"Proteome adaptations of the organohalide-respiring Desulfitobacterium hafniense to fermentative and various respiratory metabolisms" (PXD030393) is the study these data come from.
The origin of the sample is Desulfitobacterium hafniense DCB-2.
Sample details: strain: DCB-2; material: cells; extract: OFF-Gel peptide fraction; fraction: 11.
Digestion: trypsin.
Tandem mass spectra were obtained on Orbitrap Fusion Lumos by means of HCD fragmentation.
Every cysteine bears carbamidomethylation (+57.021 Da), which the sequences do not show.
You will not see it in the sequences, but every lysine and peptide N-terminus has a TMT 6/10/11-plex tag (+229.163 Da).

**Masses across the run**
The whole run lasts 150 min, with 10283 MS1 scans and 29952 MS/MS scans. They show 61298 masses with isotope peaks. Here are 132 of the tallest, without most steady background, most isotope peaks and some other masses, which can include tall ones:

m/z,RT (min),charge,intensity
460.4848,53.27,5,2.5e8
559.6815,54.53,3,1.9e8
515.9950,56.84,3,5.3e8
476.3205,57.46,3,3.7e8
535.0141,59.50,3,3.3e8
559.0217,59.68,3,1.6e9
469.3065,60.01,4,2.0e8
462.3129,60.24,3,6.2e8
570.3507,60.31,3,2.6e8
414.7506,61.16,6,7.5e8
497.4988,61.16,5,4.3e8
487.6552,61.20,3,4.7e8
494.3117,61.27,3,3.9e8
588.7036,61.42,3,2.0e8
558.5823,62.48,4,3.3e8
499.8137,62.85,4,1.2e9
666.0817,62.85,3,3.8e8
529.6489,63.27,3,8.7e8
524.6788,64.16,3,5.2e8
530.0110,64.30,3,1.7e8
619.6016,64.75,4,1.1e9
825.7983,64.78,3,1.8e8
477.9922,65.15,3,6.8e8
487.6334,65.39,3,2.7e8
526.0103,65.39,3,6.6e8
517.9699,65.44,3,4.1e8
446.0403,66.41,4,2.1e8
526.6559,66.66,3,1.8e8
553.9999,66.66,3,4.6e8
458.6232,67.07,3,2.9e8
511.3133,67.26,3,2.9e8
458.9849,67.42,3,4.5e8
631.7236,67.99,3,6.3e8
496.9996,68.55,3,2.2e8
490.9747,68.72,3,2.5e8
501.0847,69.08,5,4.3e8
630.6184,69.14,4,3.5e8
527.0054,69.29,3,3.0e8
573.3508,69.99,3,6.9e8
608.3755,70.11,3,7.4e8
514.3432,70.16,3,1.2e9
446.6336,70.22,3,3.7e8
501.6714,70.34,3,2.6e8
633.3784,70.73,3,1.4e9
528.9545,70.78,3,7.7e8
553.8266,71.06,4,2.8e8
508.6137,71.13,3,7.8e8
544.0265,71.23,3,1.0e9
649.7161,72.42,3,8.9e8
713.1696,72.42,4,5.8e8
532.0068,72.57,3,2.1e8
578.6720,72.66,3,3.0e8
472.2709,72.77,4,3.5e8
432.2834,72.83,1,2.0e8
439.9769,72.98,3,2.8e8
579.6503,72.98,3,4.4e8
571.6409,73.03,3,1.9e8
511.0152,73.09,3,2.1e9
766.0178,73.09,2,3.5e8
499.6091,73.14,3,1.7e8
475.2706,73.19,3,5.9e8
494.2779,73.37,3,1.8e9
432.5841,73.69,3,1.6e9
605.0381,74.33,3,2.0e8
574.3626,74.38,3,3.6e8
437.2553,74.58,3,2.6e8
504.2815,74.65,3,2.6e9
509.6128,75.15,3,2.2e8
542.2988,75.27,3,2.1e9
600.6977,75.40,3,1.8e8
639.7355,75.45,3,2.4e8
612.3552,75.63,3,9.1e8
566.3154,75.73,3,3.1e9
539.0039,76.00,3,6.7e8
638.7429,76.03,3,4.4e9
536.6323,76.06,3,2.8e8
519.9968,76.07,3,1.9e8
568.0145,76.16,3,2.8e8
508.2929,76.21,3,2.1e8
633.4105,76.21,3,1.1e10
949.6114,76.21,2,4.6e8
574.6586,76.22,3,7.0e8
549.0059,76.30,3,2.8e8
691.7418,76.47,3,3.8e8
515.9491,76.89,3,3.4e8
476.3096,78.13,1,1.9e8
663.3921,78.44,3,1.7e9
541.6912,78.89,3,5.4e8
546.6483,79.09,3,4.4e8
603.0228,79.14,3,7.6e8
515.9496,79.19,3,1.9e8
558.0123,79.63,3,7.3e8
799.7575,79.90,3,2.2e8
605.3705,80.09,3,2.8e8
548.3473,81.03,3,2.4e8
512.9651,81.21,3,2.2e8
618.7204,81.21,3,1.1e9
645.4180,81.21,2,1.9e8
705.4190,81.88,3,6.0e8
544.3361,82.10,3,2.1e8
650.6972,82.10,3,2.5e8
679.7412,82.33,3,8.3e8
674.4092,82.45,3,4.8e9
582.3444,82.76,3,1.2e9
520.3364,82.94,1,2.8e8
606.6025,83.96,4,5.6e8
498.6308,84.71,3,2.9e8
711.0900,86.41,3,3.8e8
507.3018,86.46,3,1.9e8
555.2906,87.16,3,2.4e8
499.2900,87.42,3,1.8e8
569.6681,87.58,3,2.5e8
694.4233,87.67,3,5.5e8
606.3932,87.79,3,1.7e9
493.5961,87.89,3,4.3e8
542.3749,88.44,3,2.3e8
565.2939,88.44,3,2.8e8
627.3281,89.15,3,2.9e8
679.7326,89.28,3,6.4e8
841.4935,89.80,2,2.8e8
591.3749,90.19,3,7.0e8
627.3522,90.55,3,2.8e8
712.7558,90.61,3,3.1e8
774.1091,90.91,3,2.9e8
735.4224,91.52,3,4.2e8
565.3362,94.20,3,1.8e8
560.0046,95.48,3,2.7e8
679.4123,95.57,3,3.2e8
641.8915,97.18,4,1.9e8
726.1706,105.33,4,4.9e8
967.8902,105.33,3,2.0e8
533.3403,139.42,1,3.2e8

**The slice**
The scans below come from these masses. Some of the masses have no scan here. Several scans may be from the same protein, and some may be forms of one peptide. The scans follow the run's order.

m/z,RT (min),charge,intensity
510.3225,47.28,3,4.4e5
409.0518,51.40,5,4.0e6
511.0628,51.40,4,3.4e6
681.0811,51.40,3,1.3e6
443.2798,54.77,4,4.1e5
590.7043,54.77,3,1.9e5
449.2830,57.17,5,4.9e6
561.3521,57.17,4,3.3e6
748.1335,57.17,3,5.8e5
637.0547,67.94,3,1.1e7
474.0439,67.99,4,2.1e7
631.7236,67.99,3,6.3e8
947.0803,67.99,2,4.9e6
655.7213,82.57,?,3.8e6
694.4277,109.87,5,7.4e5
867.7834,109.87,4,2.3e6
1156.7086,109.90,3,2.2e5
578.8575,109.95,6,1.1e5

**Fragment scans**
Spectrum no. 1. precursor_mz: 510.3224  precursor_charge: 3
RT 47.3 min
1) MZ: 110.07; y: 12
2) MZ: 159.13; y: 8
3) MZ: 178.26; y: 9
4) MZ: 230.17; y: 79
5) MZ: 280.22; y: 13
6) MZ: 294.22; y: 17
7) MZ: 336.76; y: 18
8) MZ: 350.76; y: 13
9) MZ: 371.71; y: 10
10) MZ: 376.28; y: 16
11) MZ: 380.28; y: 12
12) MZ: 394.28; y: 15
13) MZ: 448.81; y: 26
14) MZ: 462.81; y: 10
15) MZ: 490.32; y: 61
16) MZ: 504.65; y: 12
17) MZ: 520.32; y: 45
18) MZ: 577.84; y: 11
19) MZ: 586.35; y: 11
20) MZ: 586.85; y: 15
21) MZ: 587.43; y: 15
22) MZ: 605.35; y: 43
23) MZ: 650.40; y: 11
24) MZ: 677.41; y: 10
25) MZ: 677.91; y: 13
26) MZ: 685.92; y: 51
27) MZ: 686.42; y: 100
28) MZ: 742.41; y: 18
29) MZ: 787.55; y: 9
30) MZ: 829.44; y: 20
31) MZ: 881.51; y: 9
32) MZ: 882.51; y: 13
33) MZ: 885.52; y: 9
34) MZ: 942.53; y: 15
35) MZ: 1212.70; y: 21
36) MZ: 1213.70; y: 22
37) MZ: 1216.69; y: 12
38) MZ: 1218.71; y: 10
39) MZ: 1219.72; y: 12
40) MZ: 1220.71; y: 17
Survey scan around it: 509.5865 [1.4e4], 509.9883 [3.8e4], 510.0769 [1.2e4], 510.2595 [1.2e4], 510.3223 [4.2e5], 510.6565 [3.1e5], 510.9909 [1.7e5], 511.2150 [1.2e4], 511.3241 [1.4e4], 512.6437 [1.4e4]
Candidate sequences:
  KLSHDNK [firm]
Peaks accounted for: 230.17 -> cleaved tag | 490.32 -> y2 | 520.32 -> b5^2 | 605.35 -> y3 | 829.44 -> y5 | 742.41 -> y4 | 294.22 -> b1^2 | 376.28 -> y1 | 394.28 -> b3^2 | 942.53 -> y6 | 587.43 -> b1 | 350.76 -> b2^2 | 110.07 -> immonium H | 462.81 -> b4^2 | 371.71 -> y4^2 | 787.55 -> b3

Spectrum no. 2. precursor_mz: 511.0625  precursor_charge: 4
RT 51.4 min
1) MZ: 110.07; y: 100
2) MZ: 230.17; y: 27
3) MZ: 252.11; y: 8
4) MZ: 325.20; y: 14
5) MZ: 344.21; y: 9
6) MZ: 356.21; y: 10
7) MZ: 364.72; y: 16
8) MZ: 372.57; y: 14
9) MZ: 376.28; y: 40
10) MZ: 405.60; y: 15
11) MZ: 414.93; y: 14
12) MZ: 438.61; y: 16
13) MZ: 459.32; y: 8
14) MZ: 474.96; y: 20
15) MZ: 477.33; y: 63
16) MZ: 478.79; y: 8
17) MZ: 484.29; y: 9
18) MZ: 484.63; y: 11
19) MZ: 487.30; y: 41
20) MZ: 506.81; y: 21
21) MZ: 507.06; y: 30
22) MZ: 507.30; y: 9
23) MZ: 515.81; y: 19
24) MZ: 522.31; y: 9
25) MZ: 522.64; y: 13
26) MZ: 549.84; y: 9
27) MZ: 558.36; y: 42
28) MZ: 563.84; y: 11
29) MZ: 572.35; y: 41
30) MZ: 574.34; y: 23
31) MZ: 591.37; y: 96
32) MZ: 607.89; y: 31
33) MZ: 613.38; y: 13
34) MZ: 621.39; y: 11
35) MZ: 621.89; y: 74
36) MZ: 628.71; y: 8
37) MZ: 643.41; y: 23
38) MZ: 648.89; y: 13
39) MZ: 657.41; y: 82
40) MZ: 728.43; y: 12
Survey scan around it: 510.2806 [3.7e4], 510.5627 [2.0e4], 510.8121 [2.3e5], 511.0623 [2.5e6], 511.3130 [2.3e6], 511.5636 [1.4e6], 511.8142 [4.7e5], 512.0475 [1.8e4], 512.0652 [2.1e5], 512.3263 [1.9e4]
Candidate sequences:
  RDKDGIVAHNTK [firm]
Peaks accounted for: 110.07 -> immonium H | 591.37 -> y3 | 657.41 -> b8^2 | 621.89 -> b7^2 | 477.33 -> y2 | 572.35 -> b6^2 | 487.30 -> b4^2 | 376.28 -> y1 | 507.06 -> prec-NH3^4+i | 230.17 -> cleaved tag | 574.34 -> y3-NH3 | 506.81 -> prec-NH3^4 | 515.81 -> b5^2 | 438.61 -> b8^3 | 364.72 -> y4^2 | 414.93 -> b7^3 | 325.20 -> b4^3 | 648.89 -> b8-NH3^2 | 522.64 -> b10^3+i | 613.38 -> b7-NH3^2 | 728.43 -> y4 | 563.84 -> b6-NH3^2 | 484.63 -> b9^3+i | 356.21 -> y4-NH3^2 | 507.30 -> b5-NH3^2 | 522.31 -> b10^3 | 344.21 -> b5^3 | 484.29 -> b9^3 | 478.79 -> b4-NH3^2 | 252.11 -> internal-HN | 459.32 -> y2-H2O

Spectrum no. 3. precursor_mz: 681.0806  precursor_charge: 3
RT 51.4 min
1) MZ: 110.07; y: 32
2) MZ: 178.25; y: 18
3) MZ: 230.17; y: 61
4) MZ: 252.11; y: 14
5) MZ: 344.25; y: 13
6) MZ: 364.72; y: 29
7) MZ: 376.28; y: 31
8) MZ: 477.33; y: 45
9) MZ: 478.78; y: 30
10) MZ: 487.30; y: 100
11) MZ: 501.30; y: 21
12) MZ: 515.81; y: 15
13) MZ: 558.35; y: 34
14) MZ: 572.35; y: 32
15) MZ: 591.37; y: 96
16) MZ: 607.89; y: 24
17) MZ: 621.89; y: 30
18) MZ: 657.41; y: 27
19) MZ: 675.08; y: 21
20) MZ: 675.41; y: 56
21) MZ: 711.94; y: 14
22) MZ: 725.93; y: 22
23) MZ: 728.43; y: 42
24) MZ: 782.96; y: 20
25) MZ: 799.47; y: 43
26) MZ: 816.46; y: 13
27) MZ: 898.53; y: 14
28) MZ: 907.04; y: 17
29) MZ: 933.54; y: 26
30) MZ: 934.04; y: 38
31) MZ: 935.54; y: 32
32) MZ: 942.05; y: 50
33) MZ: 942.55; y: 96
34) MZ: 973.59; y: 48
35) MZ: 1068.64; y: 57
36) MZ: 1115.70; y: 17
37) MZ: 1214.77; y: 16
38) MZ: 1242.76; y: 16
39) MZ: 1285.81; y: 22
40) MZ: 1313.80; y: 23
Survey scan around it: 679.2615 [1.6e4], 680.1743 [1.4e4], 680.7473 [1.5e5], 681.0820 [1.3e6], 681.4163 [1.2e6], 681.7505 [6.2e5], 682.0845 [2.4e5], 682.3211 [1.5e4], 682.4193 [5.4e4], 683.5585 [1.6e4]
Same neutral mass as scan 2, at another charge and at about the same time. Shared peaks include that scan's b6^2, b7^2, b8^2, y1, y2, y3, y4 and y4^2.
Candidate sequences:
  RDKDGIVAHNTK [firm]
Peaks accounted for: 487.30 -> b4^2 | 591.37 -> y3 | 230.17 -> cleaved tag | 1068.64 -> y8 | 675.41 -> prec-NH3^3 | 973.59 -> b4 | 477.33 -> y2 | 799.47 -> y5 | 728.43 -> y4 | 572.35 -> b6^2 | 110.07 -> immonium H | 376.28 -> y1 | 621.89 -> b7^2 | 478.78 -> b4-NH3^2 | 364.72 -> y4^2 | 657.41 -> b8^2 | 1313.80 -> b8 | 725.93 -> b9^2 | 1285.81 -> a8 | 675.08 -> prec-H2O^3 | 501.30 -> b2 | 782.96 -> b10^2 | 1214.77 -> a7 | 1242.76 -> b7 | 515.81 -> b5^2 | 252.11 -> internal-HN | 898.53 -> y6

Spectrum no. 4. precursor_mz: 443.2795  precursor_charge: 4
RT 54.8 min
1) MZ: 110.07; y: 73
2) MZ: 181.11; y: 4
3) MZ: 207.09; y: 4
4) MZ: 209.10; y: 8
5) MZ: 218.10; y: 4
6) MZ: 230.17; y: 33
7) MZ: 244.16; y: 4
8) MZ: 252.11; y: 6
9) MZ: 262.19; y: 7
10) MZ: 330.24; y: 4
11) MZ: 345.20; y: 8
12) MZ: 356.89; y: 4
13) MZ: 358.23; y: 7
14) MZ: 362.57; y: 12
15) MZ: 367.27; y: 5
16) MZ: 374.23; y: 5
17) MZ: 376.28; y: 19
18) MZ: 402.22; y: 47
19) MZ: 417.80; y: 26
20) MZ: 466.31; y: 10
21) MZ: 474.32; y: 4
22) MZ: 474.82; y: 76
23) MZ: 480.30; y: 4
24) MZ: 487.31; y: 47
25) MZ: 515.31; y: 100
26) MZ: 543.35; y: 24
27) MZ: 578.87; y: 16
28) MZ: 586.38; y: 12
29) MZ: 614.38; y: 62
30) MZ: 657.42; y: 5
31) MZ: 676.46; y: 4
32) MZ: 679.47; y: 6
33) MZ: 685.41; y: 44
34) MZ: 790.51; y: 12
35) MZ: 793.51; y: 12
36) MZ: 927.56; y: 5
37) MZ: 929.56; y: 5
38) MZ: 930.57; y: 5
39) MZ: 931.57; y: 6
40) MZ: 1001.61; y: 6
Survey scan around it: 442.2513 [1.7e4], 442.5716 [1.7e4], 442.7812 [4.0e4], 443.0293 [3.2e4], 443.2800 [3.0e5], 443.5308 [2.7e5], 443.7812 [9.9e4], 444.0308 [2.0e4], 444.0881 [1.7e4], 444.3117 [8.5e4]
Candidate sequences:
  DGIVAHNTKK [firm]
Peaks accounted for: 515.31 -> b3 | 474.82 -> y4^2 | 110.07 -> immonium H | 614.38 -> b4 | 402.22 -> b2 | 487.31 -> a3 | 685.41 -> b5 | 230.17 -> cleaved tag | 417.80 -> y3^2 | 543.35 -> y5^2 | 376.28 -> y1 | 578.87 -> y6^2 | 586.38 -> a4 | 362.57 -> y5^3 | 466.31 -> y4-NH3^2 | 345.20 -> b1 | 209.10 -> internal-AH | 252.11 -> internal-HN | 657.42 -> a5 | 374.23 -> a2 | 367.27 -> y2^2 | 181.11 -> internal-AH-CO

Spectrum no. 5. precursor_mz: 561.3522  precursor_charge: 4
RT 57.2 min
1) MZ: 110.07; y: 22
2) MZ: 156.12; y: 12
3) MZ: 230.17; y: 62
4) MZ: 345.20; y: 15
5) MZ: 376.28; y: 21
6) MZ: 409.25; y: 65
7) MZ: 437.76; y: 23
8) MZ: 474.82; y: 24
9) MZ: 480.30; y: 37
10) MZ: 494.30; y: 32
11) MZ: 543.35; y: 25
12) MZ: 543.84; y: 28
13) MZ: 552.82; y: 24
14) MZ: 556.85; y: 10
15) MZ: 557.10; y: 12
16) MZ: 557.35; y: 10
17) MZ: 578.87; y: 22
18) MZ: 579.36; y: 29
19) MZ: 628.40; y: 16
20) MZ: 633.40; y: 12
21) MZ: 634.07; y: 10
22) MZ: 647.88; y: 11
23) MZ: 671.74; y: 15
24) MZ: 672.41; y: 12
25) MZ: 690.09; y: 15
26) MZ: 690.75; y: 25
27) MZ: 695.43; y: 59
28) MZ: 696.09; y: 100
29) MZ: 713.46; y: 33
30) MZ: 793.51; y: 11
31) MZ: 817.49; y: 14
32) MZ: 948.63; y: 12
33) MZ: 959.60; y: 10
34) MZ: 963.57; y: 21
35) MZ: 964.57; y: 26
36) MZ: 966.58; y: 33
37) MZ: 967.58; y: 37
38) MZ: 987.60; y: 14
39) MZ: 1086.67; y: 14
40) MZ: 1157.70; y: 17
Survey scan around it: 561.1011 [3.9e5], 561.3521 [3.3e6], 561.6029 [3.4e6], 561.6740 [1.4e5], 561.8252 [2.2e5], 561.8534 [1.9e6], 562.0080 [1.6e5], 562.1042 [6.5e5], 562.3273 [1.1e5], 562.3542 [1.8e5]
Relative to scan 4, the neutral mass is about 472.29 Da heavier. The peaks in common include scan 4's b1, y1, y4^2, y5^2 and y6^2. Shifted by that mass: scan 4's b3 to 987.60 (b5 here), b4 to 1086.67 (b6 here), b5 to 1157.70 (b7 here).
Candidate sequences:
  DKDGIVAHNTKK [firm]
Peaks accounted for: 409.25 -> b3^2 | 230.17 -> cleaved tag | 713.46 -> y9^2 | 494.30 -> b5^2 | 579.36 -> b7^2 | 543.84 -> b6^2 | 543.35 -> y5^2 | 474.82 -> y4^2 | 437.76 -> b4^2 | 110.07 -> immonium H | 578.87 -> y6^2 | 376.28 -> y1 | 1157.70 -> b7 | 628.40 -> y7^2 | 345.20 -> b1 | 1086.67 -> b6 | 987.60 -> b5 | 817.49 -> b3 | 633.40 -> y11^3 | 948.63 -> y4 | 557.10 -> prec-NH3^4 | 647.88 -> b8^2 | 557.35 -> prec-NH3^4+i | 556.85 -> prec-H2O^4 | 959.60 -> a5

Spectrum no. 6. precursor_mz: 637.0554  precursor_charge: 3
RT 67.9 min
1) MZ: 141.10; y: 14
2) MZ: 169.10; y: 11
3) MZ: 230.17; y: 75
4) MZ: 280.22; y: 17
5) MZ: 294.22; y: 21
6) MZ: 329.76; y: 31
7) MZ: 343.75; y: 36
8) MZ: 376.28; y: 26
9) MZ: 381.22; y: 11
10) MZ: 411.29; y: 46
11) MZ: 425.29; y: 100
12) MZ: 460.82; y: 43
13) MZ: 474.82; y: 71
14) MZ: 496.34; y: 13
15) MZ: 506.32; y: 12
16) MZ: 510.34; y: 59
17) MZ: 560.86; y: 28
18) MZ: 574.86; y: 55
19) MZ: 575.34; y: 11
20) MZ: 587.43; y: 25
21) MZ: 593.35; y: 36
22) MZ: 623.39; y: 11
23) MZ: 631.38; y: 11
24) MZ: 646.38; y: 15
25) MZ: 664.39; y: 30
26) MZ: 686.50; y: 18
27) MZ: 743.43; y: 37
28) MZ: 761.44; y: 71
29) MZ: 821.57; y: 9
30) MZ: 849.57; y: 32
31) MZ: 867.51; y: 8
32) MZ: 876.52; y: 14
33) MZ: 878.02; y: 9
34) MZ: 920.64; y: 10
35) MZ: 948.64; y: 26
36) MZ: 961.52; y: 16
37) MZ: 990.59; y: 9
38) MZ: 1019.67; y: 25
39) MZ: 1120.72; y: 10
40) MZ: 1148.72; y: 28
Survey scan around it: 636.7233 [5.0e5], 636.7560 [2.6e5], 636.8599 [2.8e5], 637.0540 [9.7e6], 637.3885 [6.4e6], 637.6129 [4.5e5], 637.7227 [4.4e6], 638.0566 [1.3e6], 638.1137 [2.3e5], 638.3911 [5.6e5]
Candidate sequences: unidentified

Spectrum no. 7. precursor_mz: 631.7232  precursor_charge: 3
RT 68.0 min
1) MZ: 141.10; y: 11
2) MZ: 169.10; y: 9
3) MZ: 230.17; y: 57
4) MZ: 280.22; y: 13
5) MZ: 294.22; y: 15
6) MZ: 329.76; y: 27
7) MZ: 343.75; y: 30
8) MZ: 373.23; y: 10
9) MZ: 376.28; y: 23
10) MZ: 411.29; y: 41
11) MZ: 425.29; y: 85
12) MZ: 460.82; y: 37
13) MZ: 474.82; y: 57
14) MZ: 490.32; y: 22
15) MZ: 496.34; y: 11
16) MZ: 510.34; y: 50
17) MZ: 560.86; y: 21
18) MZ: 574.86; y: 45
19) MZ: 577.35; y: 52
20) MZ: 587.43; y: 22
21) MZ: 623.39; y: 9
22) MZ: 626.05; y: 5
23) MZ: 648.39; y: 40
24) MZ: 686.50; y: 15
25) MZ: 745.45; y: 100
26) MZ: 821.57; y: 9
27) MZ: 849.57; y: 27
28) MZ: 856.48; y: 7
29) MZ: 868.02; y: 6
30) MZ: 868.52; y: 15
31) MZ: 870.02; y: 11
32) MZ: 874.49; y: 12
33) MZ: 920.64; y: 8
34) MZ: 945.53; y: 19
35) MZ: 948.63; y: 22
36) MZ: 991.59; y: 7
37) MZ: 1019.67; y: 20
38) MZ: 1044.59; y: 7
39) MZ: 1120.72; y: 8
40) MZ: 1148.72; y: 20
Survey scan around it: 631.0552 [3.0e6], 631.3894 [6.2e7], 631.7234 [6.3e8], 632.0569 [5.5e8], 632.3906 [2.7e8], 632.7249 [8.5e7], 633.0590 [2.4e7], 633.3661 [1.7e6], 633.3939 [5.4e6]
Candidate sequences:
  KVYVAEPASNK [firm]
Peaks accounted for: 745.45 -> y5 | 425.29 -> b3^2 | 474.82 -> b4^2 | 230.17 -> cleaved tag | 577.35 -> y3 | 510.34 -> b5^2 | 574.86 -> b6^2 | 648.39 -> y4 | 343.75 -> b2^2 | 849.57 -> b3 | 376.28 -> y1 | 948.63 -> b4 | 490.32 -> y2 | 587.43 -> b1 | 1019.67 -> b5 | 1148.72 -> b6 | 945.53 -> y7 | 294.22 -> b1^2 | 686.50 -> b2 | 874.49 -> y6 | 141.10 -> internal-PA-CO | 373.23 -> y5^2 | 169.10 -> internal-PA | 623.39 -> b7^2 | 821.57 -> a3 | 920.64 -> a4 | 1120.72 -> a6 | 856.48 -> y6-H2O | 1044.59 -> y8 | 626.05 -> prec-NH3^3

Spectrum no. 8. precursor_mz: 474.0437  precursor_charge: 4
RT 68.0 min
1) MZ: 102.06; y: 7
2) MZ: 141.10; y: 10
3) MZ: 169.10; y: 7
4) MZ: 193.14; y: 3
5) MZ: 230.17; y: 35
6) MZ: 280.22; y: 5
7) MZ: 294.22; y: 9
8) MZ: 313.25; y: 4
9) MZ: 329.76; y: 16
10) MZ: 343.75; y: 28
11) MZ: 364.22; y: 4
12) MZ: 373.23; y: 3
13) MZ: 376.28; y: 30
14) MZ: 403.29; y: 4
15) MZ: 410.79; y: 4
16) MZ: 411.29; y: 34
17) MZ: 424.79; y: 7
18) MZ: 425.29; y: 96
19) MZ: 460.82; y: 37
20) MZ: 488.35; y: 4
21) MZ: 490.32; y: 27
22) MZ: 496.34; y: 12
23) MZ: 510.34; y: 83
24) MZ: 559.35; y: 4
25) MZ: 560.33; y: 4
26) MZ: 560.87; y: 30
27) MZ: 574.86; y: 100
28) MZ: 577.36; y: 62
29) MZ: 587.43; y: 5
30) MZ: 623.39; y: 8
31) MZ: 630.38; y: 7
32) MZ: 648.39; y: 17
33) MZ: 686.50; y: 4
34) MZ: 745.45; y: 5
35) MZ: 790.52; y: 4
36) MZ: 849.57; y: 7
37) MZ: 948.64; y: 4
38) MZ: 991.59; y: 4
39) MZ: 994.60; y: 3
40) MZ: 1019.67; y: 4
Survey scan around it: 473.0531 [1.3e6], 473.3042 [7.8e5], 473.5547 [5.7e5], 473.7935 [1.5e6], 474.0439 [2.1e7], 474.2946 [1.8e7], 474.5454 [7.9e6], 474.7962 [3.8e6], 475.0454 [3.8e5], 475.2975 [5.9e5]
The same neutral mass as scan 7, in a different charge state and at about the same time. The peaks in common include that scan's b6^2, b7^2, y1, y2, y3, y4, y5 and y5^2.
Candidate sequences:
  KVYVAEPASNK [firm]
Peaks accounted for: 574.86 -> b6^2 | 425.29 -> b3^2 | 510.34 -> b5^2 | 577.36 -> y3 | 230.17 -> cleaved tag | 376.28 -> y1 | 343.75 -> b2^2 | 490.32 -> y2 | 648.39 -> y4 | 141.10 -> internal-PA-CO | 294.22 -> b1^2 | 623.39 -> b7^2 | 102.06 -> immonium E | 169.10 -> internal-PA | 630.38 -> y4-H2O | 849.57 -> b3 | 587.43 -> b1 | 745.45 -> y5 | 559.35 -> y3-H2O | 560.33 -> y3-NH3 | 686.50 -> b2 | 1019.67 -> b5 | 948.64 -> b4 | 364.22 -> y5-H2O^2 | 373.23 -> y5^2

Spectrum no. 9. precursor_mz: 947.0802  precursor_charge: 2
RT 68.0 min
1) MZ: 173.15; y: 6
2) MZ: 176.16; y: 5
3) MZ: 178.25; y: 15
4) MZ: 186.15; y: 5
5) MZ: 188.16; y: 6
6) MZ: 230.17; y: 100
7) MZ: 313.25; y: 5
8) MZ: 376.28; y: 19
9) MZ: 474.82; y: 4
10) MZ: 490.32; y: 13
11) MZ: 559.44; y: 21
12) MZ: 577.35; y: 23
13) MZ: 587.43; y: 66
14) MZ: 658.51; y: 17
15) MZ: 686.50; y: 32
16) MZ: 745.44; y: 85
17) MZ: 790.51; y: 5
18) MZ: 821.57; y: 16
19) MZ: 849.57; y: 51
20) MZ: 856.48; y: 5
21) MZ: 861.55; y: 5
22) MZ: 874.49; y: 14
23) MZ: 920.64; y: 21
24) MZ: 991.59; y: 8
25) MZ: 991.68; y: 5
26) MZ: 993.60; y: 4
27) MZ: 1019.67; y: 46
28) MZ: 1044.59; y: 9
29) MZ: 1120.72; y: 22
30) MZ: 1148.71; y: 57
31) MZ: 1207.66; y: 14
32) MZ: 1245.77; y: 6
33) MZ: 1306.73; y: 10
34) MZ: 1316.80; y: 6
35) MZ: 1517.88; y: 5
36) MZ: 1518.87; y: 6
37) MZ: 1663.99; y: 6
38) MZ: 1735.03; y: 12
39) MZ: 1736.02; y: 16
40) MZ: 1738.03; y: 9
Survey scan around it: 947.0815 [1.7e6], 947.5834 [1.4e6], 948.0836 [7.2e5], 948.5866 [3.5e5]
Same neutral mass as scan 8, in a different charge state and at about the same time. Recurring here: that scan's b1, b2, b3, b5, y1, y2, y3 and y5.
Candidate sequences:
  KVYVAEPASNK [firm]
Peaks accounted for: 230.17 -> cleaved tag | 745.44 -> y5 | 587.43 -> b1 | 1148.71 -> b6 | 849.57 -> b3 | 1019.67 -> b5 | 686.50 -> b2 | 577.35 -> y3 | 1120.72 -> a6 | 559.44 -> a1 | 376.28 -> y1 | 658.51 -> a2 | 821.57 -> a3 | 1207.66 -> y9 | 874.49 -> y6 | 490.32 -> y2 | 1306.73 -> y10 | 1044.59 -> y8 | 1245.77 -> b7 | 1316.80 -> b8 | 991.68 -> a5 | 856.48 -> y6-H2O | 1517.88 -> b10

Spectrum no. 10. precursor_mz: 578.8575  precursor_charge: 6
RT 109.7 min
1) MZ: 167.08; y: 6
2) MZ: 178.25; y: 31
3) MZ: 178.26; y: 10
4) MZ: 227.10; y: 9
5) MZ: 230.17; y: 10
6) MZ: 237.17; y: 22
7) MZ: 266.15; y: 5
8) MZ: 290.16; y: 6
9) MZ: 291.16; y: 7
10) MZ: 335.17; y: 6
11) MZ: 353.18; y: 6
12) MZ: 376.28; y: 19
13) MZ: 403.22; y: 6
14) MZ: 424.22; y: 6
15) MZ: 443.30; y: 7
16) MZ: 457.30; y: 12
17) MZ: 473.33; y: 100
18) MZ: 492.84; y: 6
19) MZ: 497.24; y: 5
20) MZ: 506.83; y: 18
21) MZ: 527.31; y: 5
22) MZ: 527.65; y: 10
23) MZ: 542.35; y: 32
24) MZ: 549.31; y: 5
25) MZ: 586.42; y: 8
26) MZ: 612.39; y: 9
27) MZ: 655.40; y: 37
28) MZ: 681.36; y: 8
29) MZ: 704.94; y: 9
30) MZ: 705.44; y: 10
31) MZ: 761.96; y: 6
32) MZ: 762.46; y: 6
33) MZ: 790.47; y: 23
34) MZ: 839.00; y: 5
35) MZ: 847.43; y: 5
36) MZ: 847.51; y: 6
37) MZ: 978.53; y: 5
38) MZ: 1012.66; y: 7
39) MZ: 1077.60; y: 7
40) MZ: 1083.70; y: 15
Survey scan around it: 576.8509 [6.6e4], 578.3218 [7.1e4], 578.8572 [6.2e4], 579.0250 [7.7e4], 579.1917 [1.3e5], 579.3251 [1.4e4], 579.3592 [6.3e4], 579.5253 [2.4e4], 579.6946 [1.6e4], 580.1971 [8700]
Candidate sequences:
  KTPGAVAPEVNGLPPASITNPSLVIIPK [good]
Peaks accounted for: 473.33 -> y2 | 655.40 -> b9^2 | 542.35 -> b7^2 | 790.47 -> b12^2 | 237.17 -> y2^2 | 376.28 -> y1 | 506.83 -> b6^2 | 1083.70 -> b7 | 457.30 -> b5^2 | 705.44 -> b10^2+i | 230.17 -> cleaved tag | 227.10 -> internal-PE | 704.94 -> b10^2 | 586.42 -> y3 | 1012.66 -> b6 | 353.18 -> internal-PPAS | 762.46 -> b11^2+i | 761.96 -> b11^2 | 266.15 -> internal-PPA | 497.24 -> internal-PEVNG

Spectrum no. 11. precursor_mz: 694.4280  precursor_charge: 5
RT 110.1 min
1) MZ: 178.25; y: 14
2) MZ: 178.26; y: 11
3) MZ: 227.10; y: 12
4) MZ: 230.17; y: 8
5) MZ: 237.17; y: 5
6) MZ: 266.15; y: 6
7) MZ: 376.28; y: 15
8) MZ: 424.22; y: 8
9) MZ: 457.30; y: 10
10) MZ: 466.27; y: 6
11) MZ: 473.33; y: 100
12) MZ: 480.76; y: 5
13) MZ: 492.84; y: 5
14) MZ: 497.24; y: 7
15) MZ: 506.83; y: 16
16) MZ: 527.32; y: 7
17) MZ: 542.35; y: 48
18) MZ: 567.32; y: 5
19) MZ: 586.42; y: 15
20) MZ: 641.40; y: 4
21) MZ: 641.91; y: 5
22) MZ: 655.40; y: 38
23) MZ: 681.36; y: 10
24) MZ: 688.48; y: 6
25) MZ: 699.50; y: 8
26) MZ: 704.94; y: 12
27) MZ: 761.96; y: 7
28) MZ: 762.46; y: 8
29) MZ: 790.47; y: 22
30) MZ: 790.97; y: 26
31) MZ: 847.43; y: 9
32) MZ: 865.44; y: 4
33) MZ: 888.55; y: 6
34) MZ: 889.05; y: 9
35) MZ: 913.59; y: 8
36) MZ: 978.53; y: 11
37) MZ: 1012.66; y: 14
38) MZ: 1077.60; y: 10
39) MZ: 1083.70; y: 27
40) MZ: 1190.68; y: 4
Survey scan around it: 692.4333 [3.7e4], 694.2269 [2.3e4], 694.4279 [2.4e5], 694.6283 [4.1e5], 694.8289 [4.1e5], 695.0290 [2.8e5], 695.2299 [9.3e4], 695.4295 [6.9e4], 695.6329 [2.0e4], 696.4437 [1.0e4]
Same neutral mass as scan 10, at another charge and at about the same time. The peaks in common include scan 10's b9^2, b10^2, b11^2, b12^2, y1, y2, y2^2 and y3.
Candidate sequences:
  KTPGAVAPEVNGLPPASITNPSLVIIPK [good]
Peaks accounted for: 473.33 -> y2 | 542.35 -> b7^2 | 655.40 -> b9^2 | 1083.70 -> b7 | 790.97 -> b12^2+i | 790.47 -> b12^2 | 506.83 -> b6^2 | 586.42 -> y3 | 376.28 -> y1 | 1012.66 -> b6 | 704.94 -> b10^2 | 227.10 -> internal-PE | 457.30 -> b5^2 | 889.05 -> y15^2+i | 762.46 -> b11^2+i | 913.59 -> b5 | 699.50 -> y4 | 230.17 -> cleaved tag | 761.96 -> b11^2 | 497.24 -> internal-PEVNG | 466.27 -> internal-PPASI | 266.15 -> internal-PPA | 688.48 -> b2 | 888.55 -> y15^2 | 237.17 -> y2^2 | 567.32 -> internal-PPASIT

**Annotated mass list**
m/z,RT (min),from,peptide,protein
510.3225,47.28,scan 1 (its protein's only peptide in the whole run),KLSHDNK,"Transcriptional regulator, XRE family (B8FNT8) (rests on one peptide)"
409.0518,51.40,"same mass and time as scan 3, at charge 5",RDKDGIVAHNTK,4Fe-4S ferredoxin iron-sulfur binding domain protein (B8G2M8)
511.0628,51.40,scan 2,RDKDGIVAHNTK,4Fe-4S ferredoxin iron-sulfur binding domain protein (B8G2M8)
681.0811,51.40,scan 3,RDKDGIVAHNTK,4Fe-4S ferredoxin iron-sulfur binding domain protein (B8G2M8)
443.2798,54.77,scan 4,DGIVAHNTKK,4Fe-4S ferredoxin iron-sulfur binding domain protein (B8G2M8)
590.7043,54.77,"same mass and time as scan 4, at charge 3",DGIVAHNTKK,4Fe-4S ferredoxin iron-sulfur binding domain protein (B8G2M8)
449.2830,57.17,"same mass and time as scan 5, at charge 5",DKDGIVAHNTKK,4Fe-4S ferredoxin iron-sulfur binding domain protein (B8G2M8)
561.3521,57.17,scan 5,DKDGIVAHNTKK,4Fe-4S ferredoxin iron-sulfur binding domain protein (B8G2M8)
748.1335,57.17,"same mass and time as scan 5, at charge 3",DKDGIVAHNTKK,4Fe-4S ferredoxin iron-sulfur binding domain protein (B8G2M8)
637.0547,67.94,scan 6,not assigned,-
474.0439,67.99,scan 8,KVYVAEPASNK,4Fe-4S ferredoxin iron-sulfur binding domain protein (B8G2M8)
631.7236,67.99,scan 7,KVYVAEPASNK,4Fe-4S ferredoxin iron-sulfur binding domain protein (B8G2M8)
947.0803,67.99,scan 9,KVYVAEPASNK,4Fe-4S ferredoxin iron-sulfur binding domain protein (B8G2M8)
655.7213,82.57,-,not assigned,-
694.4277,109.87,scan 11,KTPGAVAPEVNGLPPASITNPSLVIIPK,4Fe-4S ferredoxin iron-sulfur binding domain protein (B8G2M8)
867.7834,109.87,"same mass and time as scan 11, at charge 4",KTPGAVAPEVNGLPPASITNPSLVIIPK,4Fe-4S ferredoxin iron-sulfur binding domain protein (B8G2M8)
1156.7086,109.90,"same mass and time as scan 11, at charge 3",KTPGAVAPEVNGLPPASITNPSLVIIPK,4Fe-4S ferredoxin iron-sulfur binding domain protein (B8G2M8)
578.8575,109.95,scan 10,KTPGAVAPEVNGLPPASITNPSLVIIPK,4Fe-4S ferredoxin iron-sulfur binding domain protein (B8G2M8)

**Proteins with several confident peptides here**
- Scans 2, 3, 4, 5, 7, 8, 9, 10 and 11: 5 peptides of 4Fe-4S ferredoxin iron-sulfur binding domain protein (Dhaf_3360, B8G2M8). These scans cover residues 84-94, 121-133 and 196-223 of its 224 residues.